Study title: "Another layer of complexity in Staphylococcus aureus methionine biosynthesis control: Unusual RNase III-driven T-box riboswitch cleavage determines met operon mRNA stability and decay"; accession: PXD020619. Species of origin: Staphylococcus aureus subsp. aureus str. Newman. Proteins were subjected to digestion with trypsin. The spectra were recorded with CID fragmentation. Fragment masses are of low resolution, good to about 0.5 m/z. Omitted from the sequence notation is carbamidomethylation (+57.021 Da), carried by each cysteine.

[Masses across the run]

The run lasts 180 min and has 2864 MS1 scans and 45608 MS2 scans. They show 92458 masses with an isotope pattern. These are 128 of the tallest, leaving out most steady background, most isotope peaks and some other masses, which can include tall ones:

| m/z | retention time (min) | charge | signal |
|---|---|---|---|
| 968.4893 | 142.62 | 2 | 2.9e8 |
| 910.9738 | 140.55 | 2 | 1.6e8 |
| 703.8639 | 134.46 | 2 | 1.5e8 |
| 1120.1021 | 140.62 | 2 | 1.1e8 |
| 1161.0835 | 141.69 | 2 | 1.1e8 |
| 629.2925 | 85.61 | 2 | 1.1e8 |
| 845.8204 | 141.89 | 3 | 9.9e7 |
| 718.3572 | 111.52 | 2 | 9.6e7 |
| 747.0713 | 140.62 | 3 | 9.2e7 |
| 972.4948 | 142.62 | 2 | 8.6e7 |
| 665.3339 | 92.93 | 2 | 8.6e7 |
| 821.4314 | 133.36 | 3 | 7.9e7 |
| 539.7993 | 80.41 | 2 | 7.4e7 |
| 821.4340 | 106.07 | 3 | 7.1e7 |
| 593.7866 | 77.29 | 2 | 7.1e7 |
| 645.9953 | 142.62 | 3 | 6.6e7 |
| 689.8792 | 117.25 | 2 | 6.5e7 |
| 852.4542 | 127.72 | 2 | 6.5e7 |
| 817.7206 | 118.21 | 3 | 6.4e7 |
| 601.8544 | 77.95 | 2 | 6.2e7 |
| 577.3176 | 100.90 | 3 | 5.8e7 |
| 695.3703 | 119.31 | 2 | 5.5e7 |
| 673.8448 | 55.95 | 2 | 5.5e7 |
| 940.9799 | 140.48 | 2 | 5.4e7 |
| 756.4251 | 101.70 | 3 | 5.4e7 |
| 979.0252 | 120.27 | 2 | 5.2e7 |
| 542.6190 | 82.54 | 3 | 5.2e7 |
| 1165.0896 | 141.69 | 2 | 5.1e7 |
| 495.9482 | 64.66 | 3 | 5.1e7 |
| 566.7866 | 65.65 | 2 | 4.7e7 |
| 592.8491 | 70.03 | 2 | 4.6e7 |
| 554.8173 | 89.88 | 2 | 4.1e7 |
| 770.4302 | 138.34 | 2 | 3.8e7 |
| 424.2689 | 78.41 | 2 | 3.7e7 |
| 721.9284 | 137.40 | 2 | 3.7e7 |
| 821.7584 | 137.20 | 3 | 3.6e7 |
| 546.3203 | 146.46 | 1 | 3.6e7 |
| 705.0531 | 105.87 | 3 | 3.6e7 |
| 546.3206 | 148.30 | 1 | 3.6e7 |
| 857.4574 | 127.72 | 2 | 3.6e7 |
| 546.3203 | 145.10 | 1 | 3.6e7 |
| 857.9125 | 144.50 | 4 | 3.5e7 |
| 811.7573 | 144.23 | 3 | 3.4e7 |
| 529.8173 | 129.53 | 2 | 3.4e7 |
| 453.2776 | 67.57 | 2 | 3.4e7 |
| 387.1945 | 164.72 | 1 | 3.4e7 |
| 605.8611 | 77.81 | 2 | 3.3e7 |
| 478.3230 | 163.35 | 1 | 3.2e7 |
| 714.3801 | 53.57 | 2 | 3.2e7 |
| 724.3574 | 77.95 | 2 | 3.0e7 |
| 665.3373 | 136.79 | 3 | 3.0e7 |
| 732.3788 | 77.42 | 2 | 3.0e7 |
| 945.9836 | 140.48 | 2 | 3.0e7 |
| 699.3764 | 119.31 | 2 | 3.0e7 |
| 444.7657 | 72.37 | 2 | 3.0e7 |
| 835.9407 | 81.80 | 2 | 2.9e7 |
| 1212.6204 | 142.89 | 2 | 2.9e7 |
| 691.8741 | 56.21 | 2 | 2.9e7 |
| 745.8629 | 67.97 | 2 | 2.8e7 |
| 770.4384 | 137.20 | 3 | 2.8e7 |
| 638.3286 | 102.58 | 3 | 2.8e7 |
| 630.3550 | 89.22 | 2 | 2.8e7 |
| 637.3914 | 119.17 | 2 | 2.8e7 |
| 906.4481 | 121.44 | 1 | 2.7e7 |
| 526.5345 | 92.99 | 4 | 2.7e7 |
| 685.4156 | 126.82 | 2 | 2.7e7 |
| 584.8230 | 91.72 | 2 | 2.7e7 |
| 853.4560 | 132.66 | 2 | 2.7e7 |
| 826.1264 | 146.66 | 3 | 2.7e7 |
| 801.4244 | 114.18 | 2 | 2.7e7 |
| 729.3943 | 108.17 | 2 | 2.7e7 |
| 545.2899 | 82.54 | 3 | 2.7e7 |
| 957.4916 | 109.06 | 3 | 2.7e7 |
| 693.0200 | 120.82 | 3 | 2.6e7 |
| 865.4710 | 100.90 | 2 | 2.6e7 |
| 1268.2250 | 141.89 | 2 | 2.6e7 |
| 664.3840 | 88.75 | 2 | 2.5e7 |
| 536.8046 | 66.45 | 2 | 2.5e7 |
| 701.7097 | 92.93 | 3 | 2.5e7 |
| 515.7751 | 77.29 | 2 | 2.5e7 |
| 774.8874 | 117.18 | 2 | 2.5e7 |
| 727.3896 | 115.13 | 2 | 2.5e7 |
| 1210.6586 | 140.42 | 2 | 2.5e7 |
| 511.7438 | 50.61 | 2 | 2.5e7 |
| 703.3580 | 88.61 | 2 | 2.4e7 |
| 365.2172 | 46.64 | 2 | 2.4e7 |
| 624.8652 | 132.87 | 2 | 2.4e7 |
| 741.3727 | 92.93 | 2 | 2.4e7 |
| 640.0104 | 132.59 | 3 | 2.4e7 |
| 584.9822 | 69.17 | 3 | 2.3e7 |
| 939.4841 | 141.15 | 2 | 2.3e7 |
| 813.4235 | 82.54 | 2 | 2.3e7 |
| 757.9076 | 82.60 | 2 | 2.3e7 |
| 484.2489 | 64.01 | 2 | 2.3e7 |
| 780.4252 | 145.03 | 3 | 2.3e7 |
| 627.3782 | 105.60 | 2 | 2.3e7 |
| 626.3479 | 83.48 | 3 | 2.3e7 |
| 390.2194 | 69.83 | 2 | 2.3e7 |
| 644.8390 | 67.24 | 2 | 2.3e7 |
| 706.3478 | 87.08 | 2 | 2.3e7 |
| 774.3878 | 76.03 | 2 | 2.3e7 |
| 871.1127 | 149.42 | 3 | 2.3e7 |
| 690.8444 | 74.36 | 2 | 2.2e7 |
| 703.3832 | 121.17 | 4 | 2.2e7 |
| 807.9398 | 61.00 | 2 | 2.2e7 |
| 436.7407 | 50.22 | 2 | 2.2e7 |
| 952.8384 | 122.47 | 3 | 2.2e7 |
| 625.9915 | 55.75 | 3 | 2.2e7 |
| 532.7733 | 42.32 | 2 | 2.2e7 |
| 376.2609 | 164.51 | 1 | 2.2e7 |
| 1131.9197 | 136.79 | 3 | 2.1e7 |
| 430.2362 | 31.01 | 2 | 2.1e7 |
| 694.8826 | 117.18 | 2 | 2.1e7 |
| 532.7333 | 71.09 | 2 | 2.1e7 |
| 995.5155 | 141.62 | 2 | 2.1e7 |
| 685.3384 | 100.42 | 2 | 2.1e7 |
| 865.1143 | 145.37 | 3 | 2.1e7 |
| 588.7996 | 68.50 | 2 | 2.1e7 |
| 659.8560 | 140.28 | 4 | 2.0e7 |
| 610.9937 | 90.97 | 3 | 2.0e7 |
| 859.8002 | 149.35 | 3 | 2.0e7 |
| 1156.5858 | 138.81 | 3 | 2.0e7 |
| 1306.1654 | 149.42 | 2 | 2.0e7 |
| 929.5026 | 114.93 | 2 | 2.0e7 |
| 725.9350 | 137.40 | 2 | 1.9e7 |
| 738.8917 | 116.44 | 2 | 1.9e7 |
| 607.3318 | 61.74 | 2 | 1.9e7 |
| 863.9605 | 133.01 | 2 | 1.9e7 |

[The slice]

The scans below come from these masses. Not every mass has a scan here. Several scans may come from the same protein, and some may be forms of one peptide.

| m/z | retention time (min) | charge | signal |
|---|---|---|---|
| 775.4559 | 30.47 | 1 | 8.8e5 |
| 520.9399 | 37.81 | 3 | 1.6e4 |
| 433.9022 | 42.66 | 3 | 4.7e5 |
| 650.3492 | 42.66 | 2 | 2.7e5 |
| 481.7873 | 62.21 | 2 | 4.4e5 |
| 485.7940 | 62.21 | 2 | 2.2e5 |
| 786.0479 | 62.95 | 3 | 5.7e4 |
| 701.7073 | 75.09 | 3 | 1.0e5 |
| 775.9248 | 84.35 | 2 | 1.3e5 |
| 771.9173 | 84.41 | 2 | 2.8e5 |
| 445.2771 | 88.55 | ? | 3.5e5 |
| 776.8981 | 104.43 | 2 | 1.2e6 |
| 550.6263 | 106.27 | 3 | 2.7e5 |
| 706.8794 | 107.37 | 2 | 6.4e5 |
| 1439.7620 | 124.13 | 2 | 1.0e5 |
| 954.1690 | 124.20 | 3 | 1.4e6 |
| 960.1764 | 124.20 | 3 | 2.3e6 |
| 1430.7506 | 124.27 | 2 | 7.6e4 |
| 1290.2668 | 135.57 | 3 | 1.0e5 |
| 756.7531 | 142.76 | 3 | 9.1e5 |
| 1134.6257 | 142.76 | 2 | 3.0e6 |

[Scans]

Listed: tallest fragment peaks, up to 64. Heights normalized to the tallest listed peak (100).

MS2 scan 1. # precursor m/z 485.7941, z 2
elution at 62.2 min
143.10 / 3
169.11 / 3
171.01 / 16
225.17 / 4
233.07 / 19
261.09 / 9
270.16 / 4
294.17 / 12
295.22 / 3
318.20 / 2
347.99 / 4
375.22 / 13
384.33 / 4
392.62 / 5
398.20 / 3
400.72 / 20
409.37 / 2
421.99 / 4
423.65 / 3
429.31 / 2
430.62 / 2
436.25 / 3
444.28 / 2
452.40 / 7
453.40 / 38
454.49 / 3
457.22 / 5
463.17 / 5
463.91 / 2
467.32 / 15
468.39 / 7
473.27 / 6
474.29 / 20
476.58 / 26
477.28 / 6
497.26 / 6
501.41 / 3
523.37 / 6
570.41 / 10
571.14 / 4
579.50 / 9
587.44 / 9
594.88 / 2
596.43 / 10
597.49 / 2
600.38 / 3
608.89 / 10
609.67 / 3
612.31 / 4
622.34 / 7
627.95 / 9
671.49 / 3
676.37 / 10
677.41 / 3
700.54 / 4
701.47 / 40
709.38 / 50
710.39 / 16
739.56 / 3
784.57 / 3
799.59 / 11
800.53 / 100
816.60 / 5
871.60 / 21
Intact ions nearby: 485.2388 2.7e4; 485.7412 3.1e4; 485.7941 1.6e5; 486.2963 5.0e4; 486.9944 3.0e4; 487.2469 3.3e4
Ranked matches:
* VAVNIVGYK(+8) - 99%
Protein: a variant or close relative of Signal peptidase IB (spsB, P0A070)
Peak annotations:
a2	143.10
b3	270.16
y5++	294.17
y2	318.20
y3	375.22
b4	384.33
y7++	400.72
y8++	436.25
y4	474.29
b5	497.26
y5-NH3	570.41
y5	587.44
b6	596.43
b6 isotope	597.49
y6	701.47
y7	800.53
b8	816.60
y8	871.60

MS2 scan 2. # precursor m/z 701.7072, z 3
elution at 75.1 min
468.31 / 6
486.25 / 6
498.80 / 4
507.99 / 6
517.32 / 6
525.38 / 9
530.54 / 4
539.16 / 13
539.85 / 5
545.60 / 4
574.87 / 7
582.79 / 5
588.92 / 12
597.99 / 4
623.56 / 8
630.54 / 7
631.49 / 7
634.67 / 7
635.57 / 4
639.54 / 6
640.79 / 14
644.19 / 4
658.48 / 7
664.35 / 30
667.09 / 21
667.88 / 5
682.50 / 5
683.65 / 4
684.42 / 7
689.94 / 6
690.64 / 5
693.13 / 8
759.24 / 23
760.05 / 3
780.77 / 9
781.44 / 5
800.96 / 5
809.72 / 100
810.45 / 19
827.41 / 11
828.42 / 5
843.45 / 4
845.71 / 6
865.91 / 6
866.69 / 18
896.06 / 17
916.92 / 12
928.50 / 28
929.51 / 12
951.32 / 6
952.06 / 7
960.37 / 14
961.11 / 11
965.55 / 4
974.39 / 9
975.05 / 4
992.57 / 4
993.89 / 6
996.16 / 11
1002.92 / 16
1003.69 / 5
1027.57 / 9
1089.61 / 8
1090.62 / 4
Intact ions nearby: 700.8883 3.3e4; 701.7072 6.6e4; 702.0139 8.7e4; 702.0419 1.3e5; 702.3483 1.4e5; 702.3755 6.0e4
Ranked matches:
* VGDTITLASRPASEPLQGYK - 99%
Protein: Elongation factor 4 (lepA, A6QHC7)
Peak annotations:
b5	486.25
y12++	667.09
y14++	759.24
y15++	809.72
y17++	916.92
y18++ or y9-H2O	974.39
y9	992.57
y19++	1002.92
y10	1089.61
y10 isotope	1090.62

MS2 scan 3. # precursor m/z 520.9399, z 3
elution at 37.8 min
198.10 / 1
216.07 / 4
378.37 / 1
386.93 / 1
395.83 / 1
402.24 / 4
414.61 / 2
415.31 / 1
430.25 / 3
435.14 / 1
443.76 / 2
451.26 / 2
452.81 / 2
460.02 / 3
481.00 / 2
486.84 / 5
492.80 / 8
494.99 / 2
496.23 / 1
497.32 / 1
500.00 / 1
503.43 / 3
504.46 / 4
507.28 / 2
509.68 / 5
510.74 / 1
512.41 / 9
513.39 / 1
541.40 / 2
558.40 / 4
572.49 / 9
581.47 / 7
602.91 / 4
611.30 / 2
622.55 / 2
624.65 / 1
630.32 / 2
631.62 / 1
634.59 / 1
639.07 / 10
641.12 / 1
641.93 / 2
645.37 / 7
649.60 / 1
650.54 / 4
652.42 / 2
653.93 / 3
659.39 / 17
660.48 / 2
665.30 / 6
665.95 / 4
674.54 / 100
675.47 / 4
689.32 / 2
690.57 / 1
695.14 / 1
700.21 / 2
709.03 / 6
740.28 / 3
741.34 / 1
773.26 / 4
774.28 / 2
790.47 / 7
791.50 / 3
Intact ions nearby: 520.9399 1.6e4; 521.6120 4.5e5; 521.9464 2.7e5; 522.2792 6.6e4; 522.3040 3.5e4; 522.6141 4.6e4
Ranked matches: no peptide assigned

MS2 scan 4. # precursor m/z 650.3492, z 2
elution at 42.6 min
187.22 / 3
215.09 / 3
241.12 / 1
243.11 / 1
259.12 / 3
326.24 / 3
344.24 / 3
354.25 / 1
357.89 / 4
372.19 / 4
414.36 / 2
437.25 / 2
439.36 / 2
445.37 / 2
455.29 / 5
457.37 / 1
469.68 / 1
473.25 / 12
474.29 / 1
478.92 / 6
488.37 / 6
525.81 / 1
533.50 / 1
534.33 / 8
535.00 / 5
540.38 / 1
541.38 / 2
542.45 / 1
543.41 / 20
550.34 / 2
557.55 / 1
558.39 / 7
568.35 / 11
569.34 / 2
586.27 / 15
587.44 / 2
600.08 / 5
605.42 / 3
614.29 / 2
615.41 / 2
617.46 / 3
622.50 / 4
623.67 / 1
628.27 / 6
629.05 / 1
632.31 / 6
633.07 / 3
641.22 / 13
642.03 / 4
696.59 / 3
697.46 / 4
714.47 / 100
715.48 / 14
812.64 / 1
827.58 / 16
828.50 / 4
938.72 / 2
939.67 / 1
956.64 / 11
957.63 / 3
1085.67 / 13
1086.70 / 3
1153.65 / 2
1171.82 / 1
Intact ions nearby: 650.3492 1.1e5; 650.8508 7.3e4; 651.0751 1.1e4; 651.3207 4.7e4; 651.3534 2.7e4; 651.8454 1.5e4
Ranked matches:
* TLEELPENARK - 99%
Protein: Adenylosuccinate synthetase (purA, P65884)
Peak annotations:
a2	187.22
b2	215.09
b3-H2O	326.24
b3	344.24
y6++	357.89
y7++	414.36
b4-H2O	455.29
b4	473.25
b4 isotope	474.29
y8++	478.92
y4	488.37
y9-H2O++	534.33
y9++	543.41
a5	558.39
b5-H2O	568.35
b5-H2O isotope	569.34
b5	586.27
b5 isotope	587.44
y10++	600.08
y5	617.46
p-H2O++	641.22
y6-H2O	696.59
y6-NH3	697.46
y6	714.47
y6 isotope	715.48
y7	827.58
y7 isotope	828.50
y8	956.64
y8 isotope	957.63
y9	1085.67
y9 isotope	1086.70
b10	1153.65

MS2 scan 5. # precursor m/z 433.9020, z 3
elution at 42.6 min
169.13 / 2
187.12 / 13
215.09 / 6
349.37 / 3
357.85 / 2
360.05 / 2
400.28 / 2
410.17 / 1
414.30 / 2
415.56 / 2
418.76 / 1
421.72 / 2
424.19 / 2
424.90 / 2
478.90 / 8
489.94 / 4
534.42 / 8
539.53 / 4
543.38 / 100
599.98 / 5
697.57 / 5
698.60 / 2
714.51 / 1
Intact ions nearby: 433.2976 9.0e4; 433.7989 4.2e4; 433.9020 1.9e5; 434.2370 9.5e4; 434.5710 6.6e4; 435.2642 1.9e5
Same neutral mass as scan 4, in a different charge state and at about the same time. Recurring here: scan 4's b2, y6++, y8++, y9++ and y10++.
Ranked matches:
* TLEELPENARK - 99%
Protein: Adenylosuccinate synthetase (purA, P65884)
Peak annotations:
a2	187.12
b2	215.09
y6++	357.85
y8++	478.90
y9-H2O++	534.42
y9++	543.38
y10++	599.98

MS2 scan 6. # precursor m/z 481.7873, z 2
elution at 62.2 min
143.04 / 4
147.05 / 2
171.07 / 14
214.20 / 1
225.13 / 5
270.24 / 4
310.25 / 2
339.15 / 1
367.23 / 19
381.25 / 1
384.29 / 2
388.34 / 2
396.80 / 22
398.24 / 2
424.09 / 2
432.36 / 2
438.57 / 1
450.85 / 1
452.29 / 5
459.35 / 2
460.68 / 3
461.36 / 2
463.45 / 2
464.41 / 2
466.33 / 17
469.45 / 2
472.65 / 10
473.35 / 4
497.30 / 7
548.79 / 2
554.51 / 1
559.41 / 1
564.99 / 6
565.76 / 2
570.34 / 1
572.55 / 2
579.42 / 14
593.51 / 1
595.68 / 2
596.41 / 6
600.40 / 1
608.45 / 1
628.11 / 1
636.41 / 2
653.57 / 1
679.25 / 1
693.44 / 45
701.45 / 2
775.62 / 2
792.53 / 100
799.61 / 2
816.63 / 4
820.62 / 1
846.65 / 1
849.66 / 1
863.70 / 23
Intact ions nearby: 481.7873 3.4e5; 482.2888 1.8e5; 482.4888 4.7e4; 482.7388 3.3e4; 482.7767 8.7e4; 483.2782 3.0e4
Relative to scan 1, the neutral mass is about 8.01 Da lighter. Shared peaks include scan 1's b3, b4, b5, b6 and b8. Shifted by that mass: scan 1's y2 to 310.25, y3 to 367.23, y4 to 466.33, y5 to 579.42, y6 to 693.44.
Ranked matches:
* VAVNIVGYK - 99%
Protein: a variant or close relative of Signal peptidase IB (spsB, P0A070)
Peak annotations:
a2	143.04
b2	171.07
b3	270.24
y2	310.25
y3	367.23
b4	384.29
y7++	396.80
y8++	432.36
y4	466.33
a5	469.45
p-H2O++	472.65
b5	497.30
y5	579.42
b6	596.41
y6	693.44
y7	792.53
b8-NH3	799.61
b8	816.63
y8	863.70

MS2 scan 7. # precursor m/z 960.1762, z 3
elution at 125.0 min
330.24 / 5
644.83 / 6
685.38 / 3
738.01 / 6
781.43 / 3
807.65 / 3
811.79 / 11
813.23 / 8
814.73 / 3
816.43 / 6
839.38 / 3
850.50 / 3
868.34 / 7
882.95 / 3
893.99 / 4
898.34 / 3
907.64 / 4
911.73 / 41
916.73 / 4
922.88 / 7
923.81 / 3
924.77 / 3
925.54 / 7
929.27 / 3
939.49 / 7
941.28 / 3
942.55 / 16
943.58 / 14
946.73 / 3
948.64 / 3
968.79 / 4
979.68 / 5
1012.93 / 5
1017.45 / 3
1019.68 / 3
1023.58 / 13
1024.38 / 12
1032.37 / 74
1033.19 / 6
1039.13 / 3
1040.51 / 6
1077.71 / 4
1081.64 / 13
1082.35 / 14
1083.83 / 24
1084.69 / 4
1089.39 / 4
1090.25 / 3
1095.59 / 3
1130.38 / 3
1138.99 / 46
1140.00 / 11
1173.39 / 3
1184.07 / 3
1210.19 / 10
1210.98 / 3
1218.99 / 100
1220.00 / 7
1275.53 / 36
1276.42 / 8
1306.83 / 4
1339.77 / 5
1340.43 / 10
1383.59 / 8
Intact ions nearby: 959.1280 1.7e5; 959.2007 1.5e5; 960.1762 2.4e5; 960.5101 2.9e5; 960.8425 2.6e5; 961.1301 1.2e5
Ranked matches:
* ISELCNVQISIFSVGPDR(+10)EQTNLLK(+8) - 99%
Protein: Adenylosuccinate synthetase (purA, P65884)
Peak annotations:
b3	330.24
y14++	811.79
b7	816.43
y16++	911.73
y8	1019.68
y18++	1032.37
b9-NH3	1040.51
y19++	1081.64
y20++	1138.99
y21++	1218.99
y22++	1275.53
y23++	1339.77
y24++	1383.59

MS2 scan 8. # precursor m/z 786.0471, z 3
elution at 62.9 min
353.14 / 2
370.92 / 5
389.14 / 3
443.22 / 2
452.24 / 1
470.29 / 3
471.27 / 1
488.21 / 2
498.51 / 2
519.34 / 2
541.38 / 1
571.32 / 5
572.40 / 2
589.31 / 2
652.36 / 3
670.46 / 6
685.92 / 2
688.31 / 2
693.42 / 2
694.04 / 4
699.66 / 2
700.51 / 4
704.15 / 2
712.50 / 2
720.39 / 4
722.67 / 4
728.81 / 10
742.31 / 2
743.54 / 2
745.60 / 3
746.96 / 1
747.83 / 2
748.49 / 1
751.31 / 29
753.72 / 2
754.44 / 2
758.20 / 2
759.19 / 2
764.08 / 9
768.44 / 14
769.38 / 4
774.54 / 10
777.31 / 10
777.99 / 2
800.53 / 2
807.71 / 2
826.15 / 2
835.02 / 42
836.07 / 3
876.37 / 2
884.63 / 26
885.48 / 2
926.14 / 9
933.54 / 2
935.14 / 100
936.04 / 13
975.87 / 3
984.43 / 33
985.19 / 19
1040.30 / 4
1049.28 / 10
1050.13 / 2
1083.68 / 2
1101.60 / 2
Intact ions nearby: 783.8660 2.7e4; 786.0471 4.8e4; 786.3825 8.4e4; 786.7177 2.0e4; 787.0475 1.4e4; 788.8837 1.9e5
Ranked matches:
* DGSEVTVDNPAQMPDR(+10)DK(+8)IDK(+8) - 99%
Protein: Elongation factor 4 (lepA, A6QHC7)
Peak annotations:
b4	389.14
b5-H2O	470.29
b5-H2O isotope	471.27
b5	488.21
b6-H2O	571.32
b6-H2O isotope	572.40
b7	688.31
y12++	720.39
y19+++ or b20-H2O+++	728.81
y13-H2O++	768.44
y13++	777.31
y6	800.53
y14++	835.02
y15++	884.63
y16-H2O++	926.14
y16++	935.14
y17++	984.43
y18++	1049.28

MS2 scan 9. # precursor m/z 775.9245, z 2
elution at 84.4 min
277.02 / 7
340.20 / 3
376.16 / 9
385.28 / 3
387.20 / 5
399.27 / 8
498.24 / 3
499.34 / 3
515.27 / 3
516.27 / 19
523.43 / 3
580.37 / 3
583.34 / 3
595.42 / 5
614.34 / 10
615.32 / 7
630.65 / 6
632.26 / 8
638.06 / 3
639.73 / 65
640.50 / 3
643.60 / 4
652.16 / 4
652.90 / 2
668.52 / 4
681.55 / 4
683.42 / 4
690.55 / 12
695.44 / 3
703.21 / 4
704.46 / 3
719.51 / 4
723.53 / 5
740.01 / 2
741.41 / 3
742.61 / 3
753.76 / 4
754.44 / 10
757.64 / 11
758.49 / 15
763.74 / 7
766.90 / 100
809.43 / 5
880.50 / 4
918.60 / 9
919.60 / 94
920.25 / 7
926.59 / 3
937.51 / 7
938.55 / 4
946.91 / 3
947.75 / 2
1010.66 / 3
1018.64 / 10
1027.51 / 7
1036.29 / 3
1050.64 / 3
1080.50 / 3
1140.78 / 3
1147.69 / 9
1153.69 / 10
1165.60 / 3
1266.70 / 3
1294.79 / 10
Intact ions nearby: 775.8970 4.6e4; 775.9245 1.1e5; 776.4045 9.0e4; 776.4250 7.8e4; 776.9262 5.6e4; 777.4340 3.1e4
Ranked matches:
* QQFEVPVQAAIGQK(+8) - 99%
Protein: Elongation factor 4 (lepA, A6QHC7)
Peak annotations:
y3	340.20
a3	376.16
b3-NH3	387.20
b4-H2O	515.27
b4-NH3	516.27
y6	595.42
b5-H2O	614.34
b5	632.26
y7	723.53
p-H2O++	766.90
y9	919.60
y10	1018.64
b9	1027.51
b10-H2O	1080.50
y11	1147.69
y12	1294.79

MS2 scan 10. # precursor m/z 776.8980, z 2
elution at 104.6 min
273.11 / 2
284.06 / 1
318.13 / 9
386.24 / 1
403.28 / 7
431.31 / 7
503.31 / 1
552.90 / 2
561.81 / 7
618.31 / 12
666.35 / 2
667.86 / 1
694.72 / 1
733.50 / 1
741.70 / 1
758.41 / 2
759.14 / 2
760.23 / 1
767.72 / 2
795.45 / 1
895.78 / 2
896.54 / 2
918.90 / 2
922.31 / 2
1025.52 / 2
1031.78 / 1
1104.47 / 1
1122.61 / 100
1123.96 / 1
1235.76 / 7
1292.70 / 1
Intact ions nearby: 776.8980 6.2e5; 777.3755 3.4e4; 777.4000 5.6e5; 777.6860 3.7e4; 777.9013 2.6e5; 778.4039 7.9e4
Ranked matches:
* FGILPETEYEINK - 99%
Protein: Uncharacterized protein (NWMN_0229, A0A0H3K5X4)
Peak annotations:
b3	318.13
a4	403.28
b4	431.31
y4	503.31
y9-H2O++	552.90
y9++	561.81
y10++	618.31
y5	666.35
b7	758.41
y7	896.54
y9	1122.61
y10	1235.76
b11	1292.70

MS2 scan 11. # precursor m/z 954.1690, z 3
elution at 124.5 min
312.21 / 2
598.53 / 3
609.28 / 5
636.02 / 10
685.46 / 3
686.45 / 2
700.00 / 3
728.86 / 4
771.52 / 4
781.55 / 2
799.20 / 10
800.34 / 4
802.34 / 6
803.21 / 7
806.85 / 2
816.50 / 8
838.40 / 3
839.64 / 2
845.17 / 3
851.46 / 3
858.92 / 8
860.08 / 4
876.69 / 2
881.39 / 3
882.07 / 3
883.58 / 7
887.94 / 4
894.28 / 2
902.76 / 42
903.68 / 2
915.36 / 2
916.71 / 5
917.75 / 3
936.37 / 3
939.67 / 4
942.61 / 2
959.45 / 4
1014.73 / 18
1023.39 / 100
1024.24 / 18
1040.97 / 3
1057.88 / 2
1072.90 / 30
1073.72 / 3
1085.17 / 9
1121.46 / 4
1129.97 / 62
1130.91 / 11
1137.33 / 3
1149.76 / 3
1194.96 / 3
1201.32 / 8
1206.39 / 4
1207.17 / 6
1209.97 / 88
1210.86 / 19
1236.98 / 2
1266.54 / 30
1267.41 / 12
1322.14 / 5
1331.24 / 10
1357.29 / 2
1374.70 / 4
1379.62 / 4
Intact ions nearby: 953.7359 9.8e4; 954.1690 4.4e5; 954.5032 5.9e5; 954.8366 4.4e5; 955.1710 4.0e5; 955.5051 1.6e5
Relative to scan 7, the neutral mass is about 18.02 Da lighter. Recurring here: scan 7's b7. Shifted by that mass, divided by the ion's charge: that scan's y14++ to 802.34, y16++ to 902.76, y18++ to 1023.39, y20++ to 1129.97, y21++ to 1209.97.
Ranked matches:
* ISELCNVQISIFSVGPDREQTNLLK - 99%
Protein: Adenylosuccinate synthetase (purA, P65884)
Peak annotations:
b3-H2O	312.21
y11++	636.02
y12++	685.46
y13++	728.86
b7-NH3	799.20
b7-NH3 isotope	800.34
y14++	802.34
b7	816.50
y15++	858.92
y16++	902.76
y18++	1023.39
y19++ or b19++	1072.90
y20++	1129.97
y21++	1209.97
y22++	1266.54

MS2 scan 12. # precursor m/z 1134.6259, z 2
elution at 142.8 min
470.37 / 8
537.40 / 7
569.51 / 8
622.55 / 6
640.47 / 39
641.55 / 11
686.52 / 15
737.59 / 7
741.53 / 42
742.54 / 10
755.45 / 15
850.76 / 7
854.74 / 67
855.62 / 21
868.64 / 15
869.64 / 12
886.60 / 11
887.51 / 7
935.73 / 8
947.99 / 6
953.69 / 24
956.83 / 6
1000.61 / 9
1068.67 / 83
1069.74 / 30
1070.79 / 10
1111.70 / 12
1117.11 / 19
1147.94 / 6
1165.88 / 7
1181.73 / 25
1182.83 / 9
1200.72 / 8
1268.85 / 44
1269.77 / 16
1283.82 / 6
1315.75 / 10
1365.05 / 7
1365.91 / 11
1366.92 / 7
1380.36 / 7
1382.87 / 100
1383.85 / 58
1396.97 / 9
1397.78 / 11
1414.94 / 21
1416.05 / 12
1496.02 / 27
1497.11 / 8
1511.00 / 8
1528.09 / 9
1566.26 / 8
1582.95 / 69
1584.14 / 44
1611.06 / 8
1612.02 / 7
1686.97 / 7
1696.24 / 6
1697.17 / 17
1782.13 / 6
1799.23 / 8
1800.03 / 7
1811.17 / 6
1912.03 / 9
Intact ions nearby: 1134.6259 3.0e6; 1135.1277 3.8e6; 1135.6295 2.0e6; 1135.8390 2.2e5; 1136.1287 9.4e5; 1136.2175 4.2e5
Ranked matches:
* VSGITDLSINSIDVLTGLDTVK(+8) - 99%
Protein: Adenylosuccinate synthetase (purA, P65884)
Peak annotations:
y4	470.37
y6-H2O	622.55
y6	640.47
y6 isotope	641.55
b7	686.52
y7	741.53
y7 isotope	742.54
b8-H2O	755.45
y8	854.74
y8 isotope	855.62
b9-H2O	868.64
b9	886.60
b9 isotope	887.51
y9-H2O	935.73
y9	953.69
y18++	956.83
b10	1000.61
y10	1068.67
y10 isotope	1069.74
y11	1181.73
y11 isotope	1182.83
b12	1200.72
y12	1268.85
y12 isotope	1269.77
b13	1315.75
y13-NH3	1365.91
y13-NH3 isotope	1366.92
y13	1382.87
y13 isotope	1383.85
b14-H2O	1396.97
b14-NH3	1397.78
b14	1414.94
b14 isotope	1416.05
y14	1496.02
y14 isotope	1497.11
b15-NH3	1511.00
y15	1582.95
y15 isotope	1584.14
b16-H2O	1611.06
y16	1696.24
b18-NH3	1782.13
b18	1799.23
b18 isotope	1800.03
y17	1811.17
y18	1912.03

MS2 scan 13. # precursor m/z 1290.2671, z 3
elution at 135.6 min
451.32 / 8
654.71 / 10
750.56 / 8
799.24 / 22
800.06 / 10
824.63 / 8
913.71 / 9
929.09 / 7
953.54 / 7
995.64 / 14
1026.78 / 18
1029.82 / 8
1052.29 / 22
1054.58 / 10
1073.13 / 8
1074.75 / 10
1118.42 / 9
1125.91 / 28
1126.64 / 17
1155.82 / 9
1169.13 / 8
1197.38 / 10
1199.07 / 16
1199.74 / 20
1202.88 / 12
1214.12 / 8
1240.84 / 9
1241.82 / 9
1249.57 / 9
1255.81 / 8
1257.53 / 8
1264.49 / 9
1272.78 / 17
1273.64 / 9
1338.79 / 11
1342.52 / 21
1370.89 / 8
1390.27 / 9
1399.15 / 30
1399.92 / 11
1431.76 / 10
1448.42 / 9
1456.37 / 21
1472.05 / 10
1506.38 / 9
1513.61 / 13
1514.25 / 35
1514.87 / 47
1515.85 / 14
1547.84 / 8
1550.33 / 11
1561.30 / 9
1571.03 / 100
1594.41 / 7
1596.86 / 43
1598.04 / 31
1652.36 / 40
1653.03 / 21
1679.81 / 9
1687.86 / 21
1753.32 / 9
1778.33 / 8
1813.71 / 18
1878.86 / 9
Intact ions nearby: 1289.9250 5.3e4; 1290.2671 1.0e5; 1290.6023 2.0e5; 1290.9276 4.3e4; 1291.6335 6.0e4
Ranked matches:
* VYTMAYIDDGGGEVFFNYTKPGSDDLNYYTDIPK - 90%
Protein: Uncharacterized protein (NWMN_0229, A0A0H3K5X4) (or a close relative)
Peak annotations:
b7-H2O	824.63
y17++	995.64
b9-H2O	1054.58
y19++ or y30+++	1125.91
y9	1126.64
y20++	1199.74
y32+++	1202.88
y10	1241.82
y21++	1249.57
y23++	1342.52
y24++	1370.89
y25-H2O++	1390.27
y25++	1399.15
y27++	1514.25
y28++	1571.03
y29++	1652.36
y30++	1687.86
y31++	1753.32
b32++	1813.71

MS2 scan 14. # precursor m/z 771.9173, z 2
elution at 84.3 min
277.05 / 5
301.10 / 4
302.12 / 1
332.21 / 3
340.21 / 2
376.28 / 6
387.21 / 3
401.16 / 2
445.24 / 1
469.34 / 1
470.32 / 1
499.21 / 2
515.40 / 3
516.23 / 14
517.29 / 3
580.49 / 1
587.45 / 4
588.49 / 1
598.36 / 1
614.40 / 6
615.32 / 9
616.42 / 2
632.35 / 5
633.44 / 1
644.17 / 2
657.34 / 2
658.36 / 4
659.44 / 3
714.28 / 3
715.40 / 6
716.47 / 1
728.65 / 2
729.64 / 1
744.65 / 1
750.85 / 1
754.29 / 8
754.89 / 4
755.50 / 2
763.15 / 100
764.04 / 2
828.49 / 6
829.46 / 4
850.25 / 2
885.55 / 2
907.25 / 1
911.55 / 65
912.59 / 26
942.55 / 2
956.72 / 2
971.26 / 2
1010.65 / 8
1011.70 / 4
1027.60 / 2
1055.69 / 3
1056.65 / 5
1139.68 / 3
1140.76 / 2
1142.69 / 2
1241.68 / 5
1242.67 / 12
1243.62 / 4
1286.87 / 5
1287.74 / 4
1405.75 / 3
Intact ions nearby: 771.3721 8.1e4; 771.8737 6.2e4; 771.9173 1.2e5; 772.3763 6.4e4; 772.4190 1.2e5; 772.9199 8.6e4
Compared with scan 9, this peptide measures about 8.01 Da lighter. The peaks in common include scan 9's b5 and b9. Moved by the same mass: that scan's y3 to 332.21, y6 to 587.45, y7 to 715.40, y9 to 911.55, y10 to 1010.65.
Ranked matches:
* QQFEVPVQAAIGQK - 99%
Protein: Elongation factor 4 (lepA, A6QHC7)
Peak annotations:
y3	332.21
a3	376.28
b3-NH3	387.21
b4-H2O	515.40
b4-NH3	516.23
b4-NH3 isotope	517.29
y6	587.45
y6 isotope	588.49
b5-H2O	614.40
b5-NH3	615.32
b5-NH3 isotope	616.42
b5	632.35
b5 isotope	633.44
y7	715.40
y7 isotope	716.47
p-H2O++	763.15
b7	828.49
b7 isotope	829.46
y9	911.55
y9 isotope	912.59
y10	1010.65
y10 isotope	1011.70
b9	1027.60
y11	1139.68
y11 isotope	1140.76
y12	1286.87
y12 isotope	1287.74

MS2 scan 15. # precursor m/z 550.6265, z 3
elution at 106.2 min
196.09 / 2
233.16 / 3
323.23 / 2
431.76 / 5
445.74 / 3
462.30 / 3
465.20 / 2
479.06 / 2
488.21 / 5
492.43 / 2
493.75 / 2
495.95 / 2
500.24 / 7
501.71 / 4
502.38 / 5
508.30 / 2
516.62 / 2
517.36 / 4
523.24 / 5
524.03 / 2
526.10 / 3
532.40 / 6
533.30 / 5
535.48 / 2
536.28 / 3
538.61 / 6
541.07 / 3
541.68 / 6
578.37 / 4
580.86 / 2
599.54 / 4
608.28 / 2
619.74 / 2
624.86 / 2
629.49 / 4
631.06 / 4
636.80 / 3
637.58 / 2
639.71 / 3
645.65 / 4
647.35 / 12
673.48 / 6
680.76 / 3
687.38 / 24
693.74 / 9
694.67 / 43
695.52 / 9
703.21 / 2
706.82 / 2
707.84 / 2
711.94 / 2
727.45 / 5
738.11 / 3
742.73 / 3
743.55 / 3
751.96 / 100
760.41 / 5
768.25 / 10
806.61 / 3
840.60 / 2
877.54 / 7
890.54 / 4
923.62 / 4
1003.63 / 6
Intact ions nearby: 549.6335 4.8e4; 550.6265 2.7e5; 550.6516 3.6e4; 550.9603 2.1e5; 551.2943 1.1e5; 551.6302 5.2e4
Ranked matches:
* VKEIEQYIKELEE - 99%
Protein: Uncharacterized protein (NWMN_0229, A0A0H3K5X4)
Peak annotations:
b7++	445.74
y7++	462.30
b10++	631.06
y5	647.35
b11++	687.38
y11++	711.94
b6	727.45
b12++	751.96
y6	760.41
b7	890.54
y7	923.62
b8	1003.63

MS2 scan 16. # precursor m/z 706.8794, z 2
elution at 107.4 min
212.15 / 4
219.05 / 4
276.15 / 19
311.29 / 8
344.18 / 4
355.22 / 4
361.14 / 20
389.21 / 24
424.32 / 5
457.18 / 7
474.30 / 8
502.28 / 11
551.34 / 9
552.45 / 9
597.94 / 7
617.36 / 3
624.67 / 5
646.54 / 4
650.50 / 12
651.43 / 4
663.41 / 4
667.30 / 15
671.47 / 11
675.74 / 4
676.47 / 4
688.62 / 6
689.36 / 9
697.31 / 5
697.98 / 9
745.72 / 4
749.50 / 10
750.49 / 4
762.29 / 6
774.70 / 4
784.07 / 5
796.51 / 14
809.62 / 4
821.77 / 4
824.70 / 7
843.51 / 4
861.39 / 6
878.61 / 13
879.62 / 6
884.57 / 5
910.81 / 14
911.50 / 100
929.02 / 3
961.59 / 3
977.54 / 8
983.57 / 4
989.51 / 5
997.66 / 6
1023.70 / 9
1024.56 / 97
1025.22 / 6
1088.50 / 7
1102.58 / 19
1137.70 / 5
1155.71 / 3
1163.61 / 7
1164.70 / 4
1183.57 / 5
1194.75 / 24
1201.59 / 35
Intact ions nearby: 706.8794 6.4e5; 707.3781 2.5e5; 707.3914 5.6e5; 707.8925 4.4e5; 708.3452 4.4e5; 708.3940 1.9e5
Ranked matches:
* AFGLIDEDQIVGK(+8) - 99%
Protein: Signal peptidase IB (spsB, P0A070)
Peak annotations:
y2	212.15
b2	219.05
b3	276.15
y3	311.29
b4	389.21
y4	424.32
a5	474.30
b5	502.28
y11++	597.94
b6	617.36
y6	667.30
y12++	671.47
p-H2O++	697.98
y7	796.51
b8-H2O	843.51
b8	861.39
y8	911.50
b9	989.51
y9	1024.56
b10	1102.58
y10	1137.70
b11-H2O	1183.57
y11	1194.75
b11	1201.59

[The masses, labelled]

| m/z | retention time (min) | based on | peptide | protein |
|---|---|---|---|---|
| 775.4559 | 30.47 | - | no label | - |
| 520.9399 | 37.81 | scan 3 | no label | - |
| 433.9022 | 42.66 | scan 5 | TLEELPENARK | purA |
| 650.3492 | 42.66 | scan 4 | TLEELPENARK | purA |
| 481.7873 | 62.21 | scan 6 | VAVNIVGYK | a variant or close relative of spsB |
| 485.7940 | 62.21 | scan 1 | VAVNIVGYK(+8) | a variant or close relative of spsB |
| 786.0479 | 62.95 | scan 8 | DGSEVTVDNPAQMPDR(+10)DK(+8)IDK(+8) | lepA |
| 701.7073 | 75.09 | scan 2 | VGDTITLASRPASEPLQGYK | lepA |
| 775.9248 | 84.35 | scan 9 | QQFEVPVQAAIGQK(+8) | lepA |
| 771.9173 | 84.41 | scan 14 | QQFEVPVQAAIGQK | lepA |
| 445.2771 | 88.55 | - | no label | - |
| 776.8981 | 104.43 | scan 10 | FGILPETEYEINK | Uncharacterized protein (A0A0H3K5X4) |
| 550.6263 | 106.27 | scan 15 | VKEIEQYIKELEE | Uncharacterized protein (A0A0H3K5X4) |
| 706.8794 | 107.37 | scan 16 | AFGLIDEDQIVGK(+8) | spsB |
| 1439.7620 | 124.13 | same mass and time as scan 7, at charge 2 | ISELCNVQISIFSVGPDR(+10)EQTNLLK(+8) | purA |
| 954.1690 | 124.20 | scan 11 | ISELCNVQISIFSVGPDREQTNLLK | purA |
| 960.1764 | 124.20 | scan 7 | ISELCNVQISIFSVGPDR(+10)EQTNLLK(+8) | purA |
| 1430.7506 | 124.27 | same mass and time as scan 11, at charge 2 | ISELCNVQISIFSVGPDREQTNLLK | purA |
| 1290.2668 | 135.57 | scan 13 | VYTMAYIDDGGGEVFFNYTKPGSDDLNYYTDIPK | Uncharacterized protein (A0A0H3K5X4) (or a close relative) |
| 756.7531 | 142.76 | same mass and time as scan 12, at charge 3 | VSGITDLSINSIDVLTGLDTVK(+8) | purA |
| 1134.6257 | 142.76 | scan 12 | VSGITDLSINSIDVLTGLDTVK(+8) | purA |

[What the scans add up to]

- Scans 1, 6 and 16: 2 peptides of Signal peptidase IB (spsB, P0A070) or of its close relatives.
- Scans 2, 8, 9 and 14: 3 peptides of Elongation factor 4 (lepA, A6QHC7). These scans cover residues 279-298, 387-407 and 532-545 of its 607 residues.
- Scans 4, 5, 7, 11 and 12: 3 peptides of Adenylosuccinate synthetase (purA, P65884). These scans cover residues 320-341, 385-395 and 400-424 of its 427 residues.
- Scans 10, 13 and 15: 3 peptides of Uncharacterized protein (NWMN_0229, A0A0H3K5X4). These scans cover residues 29-62 and 138-163 of its 163 residues. 1 of the peptides could also come from a close relative.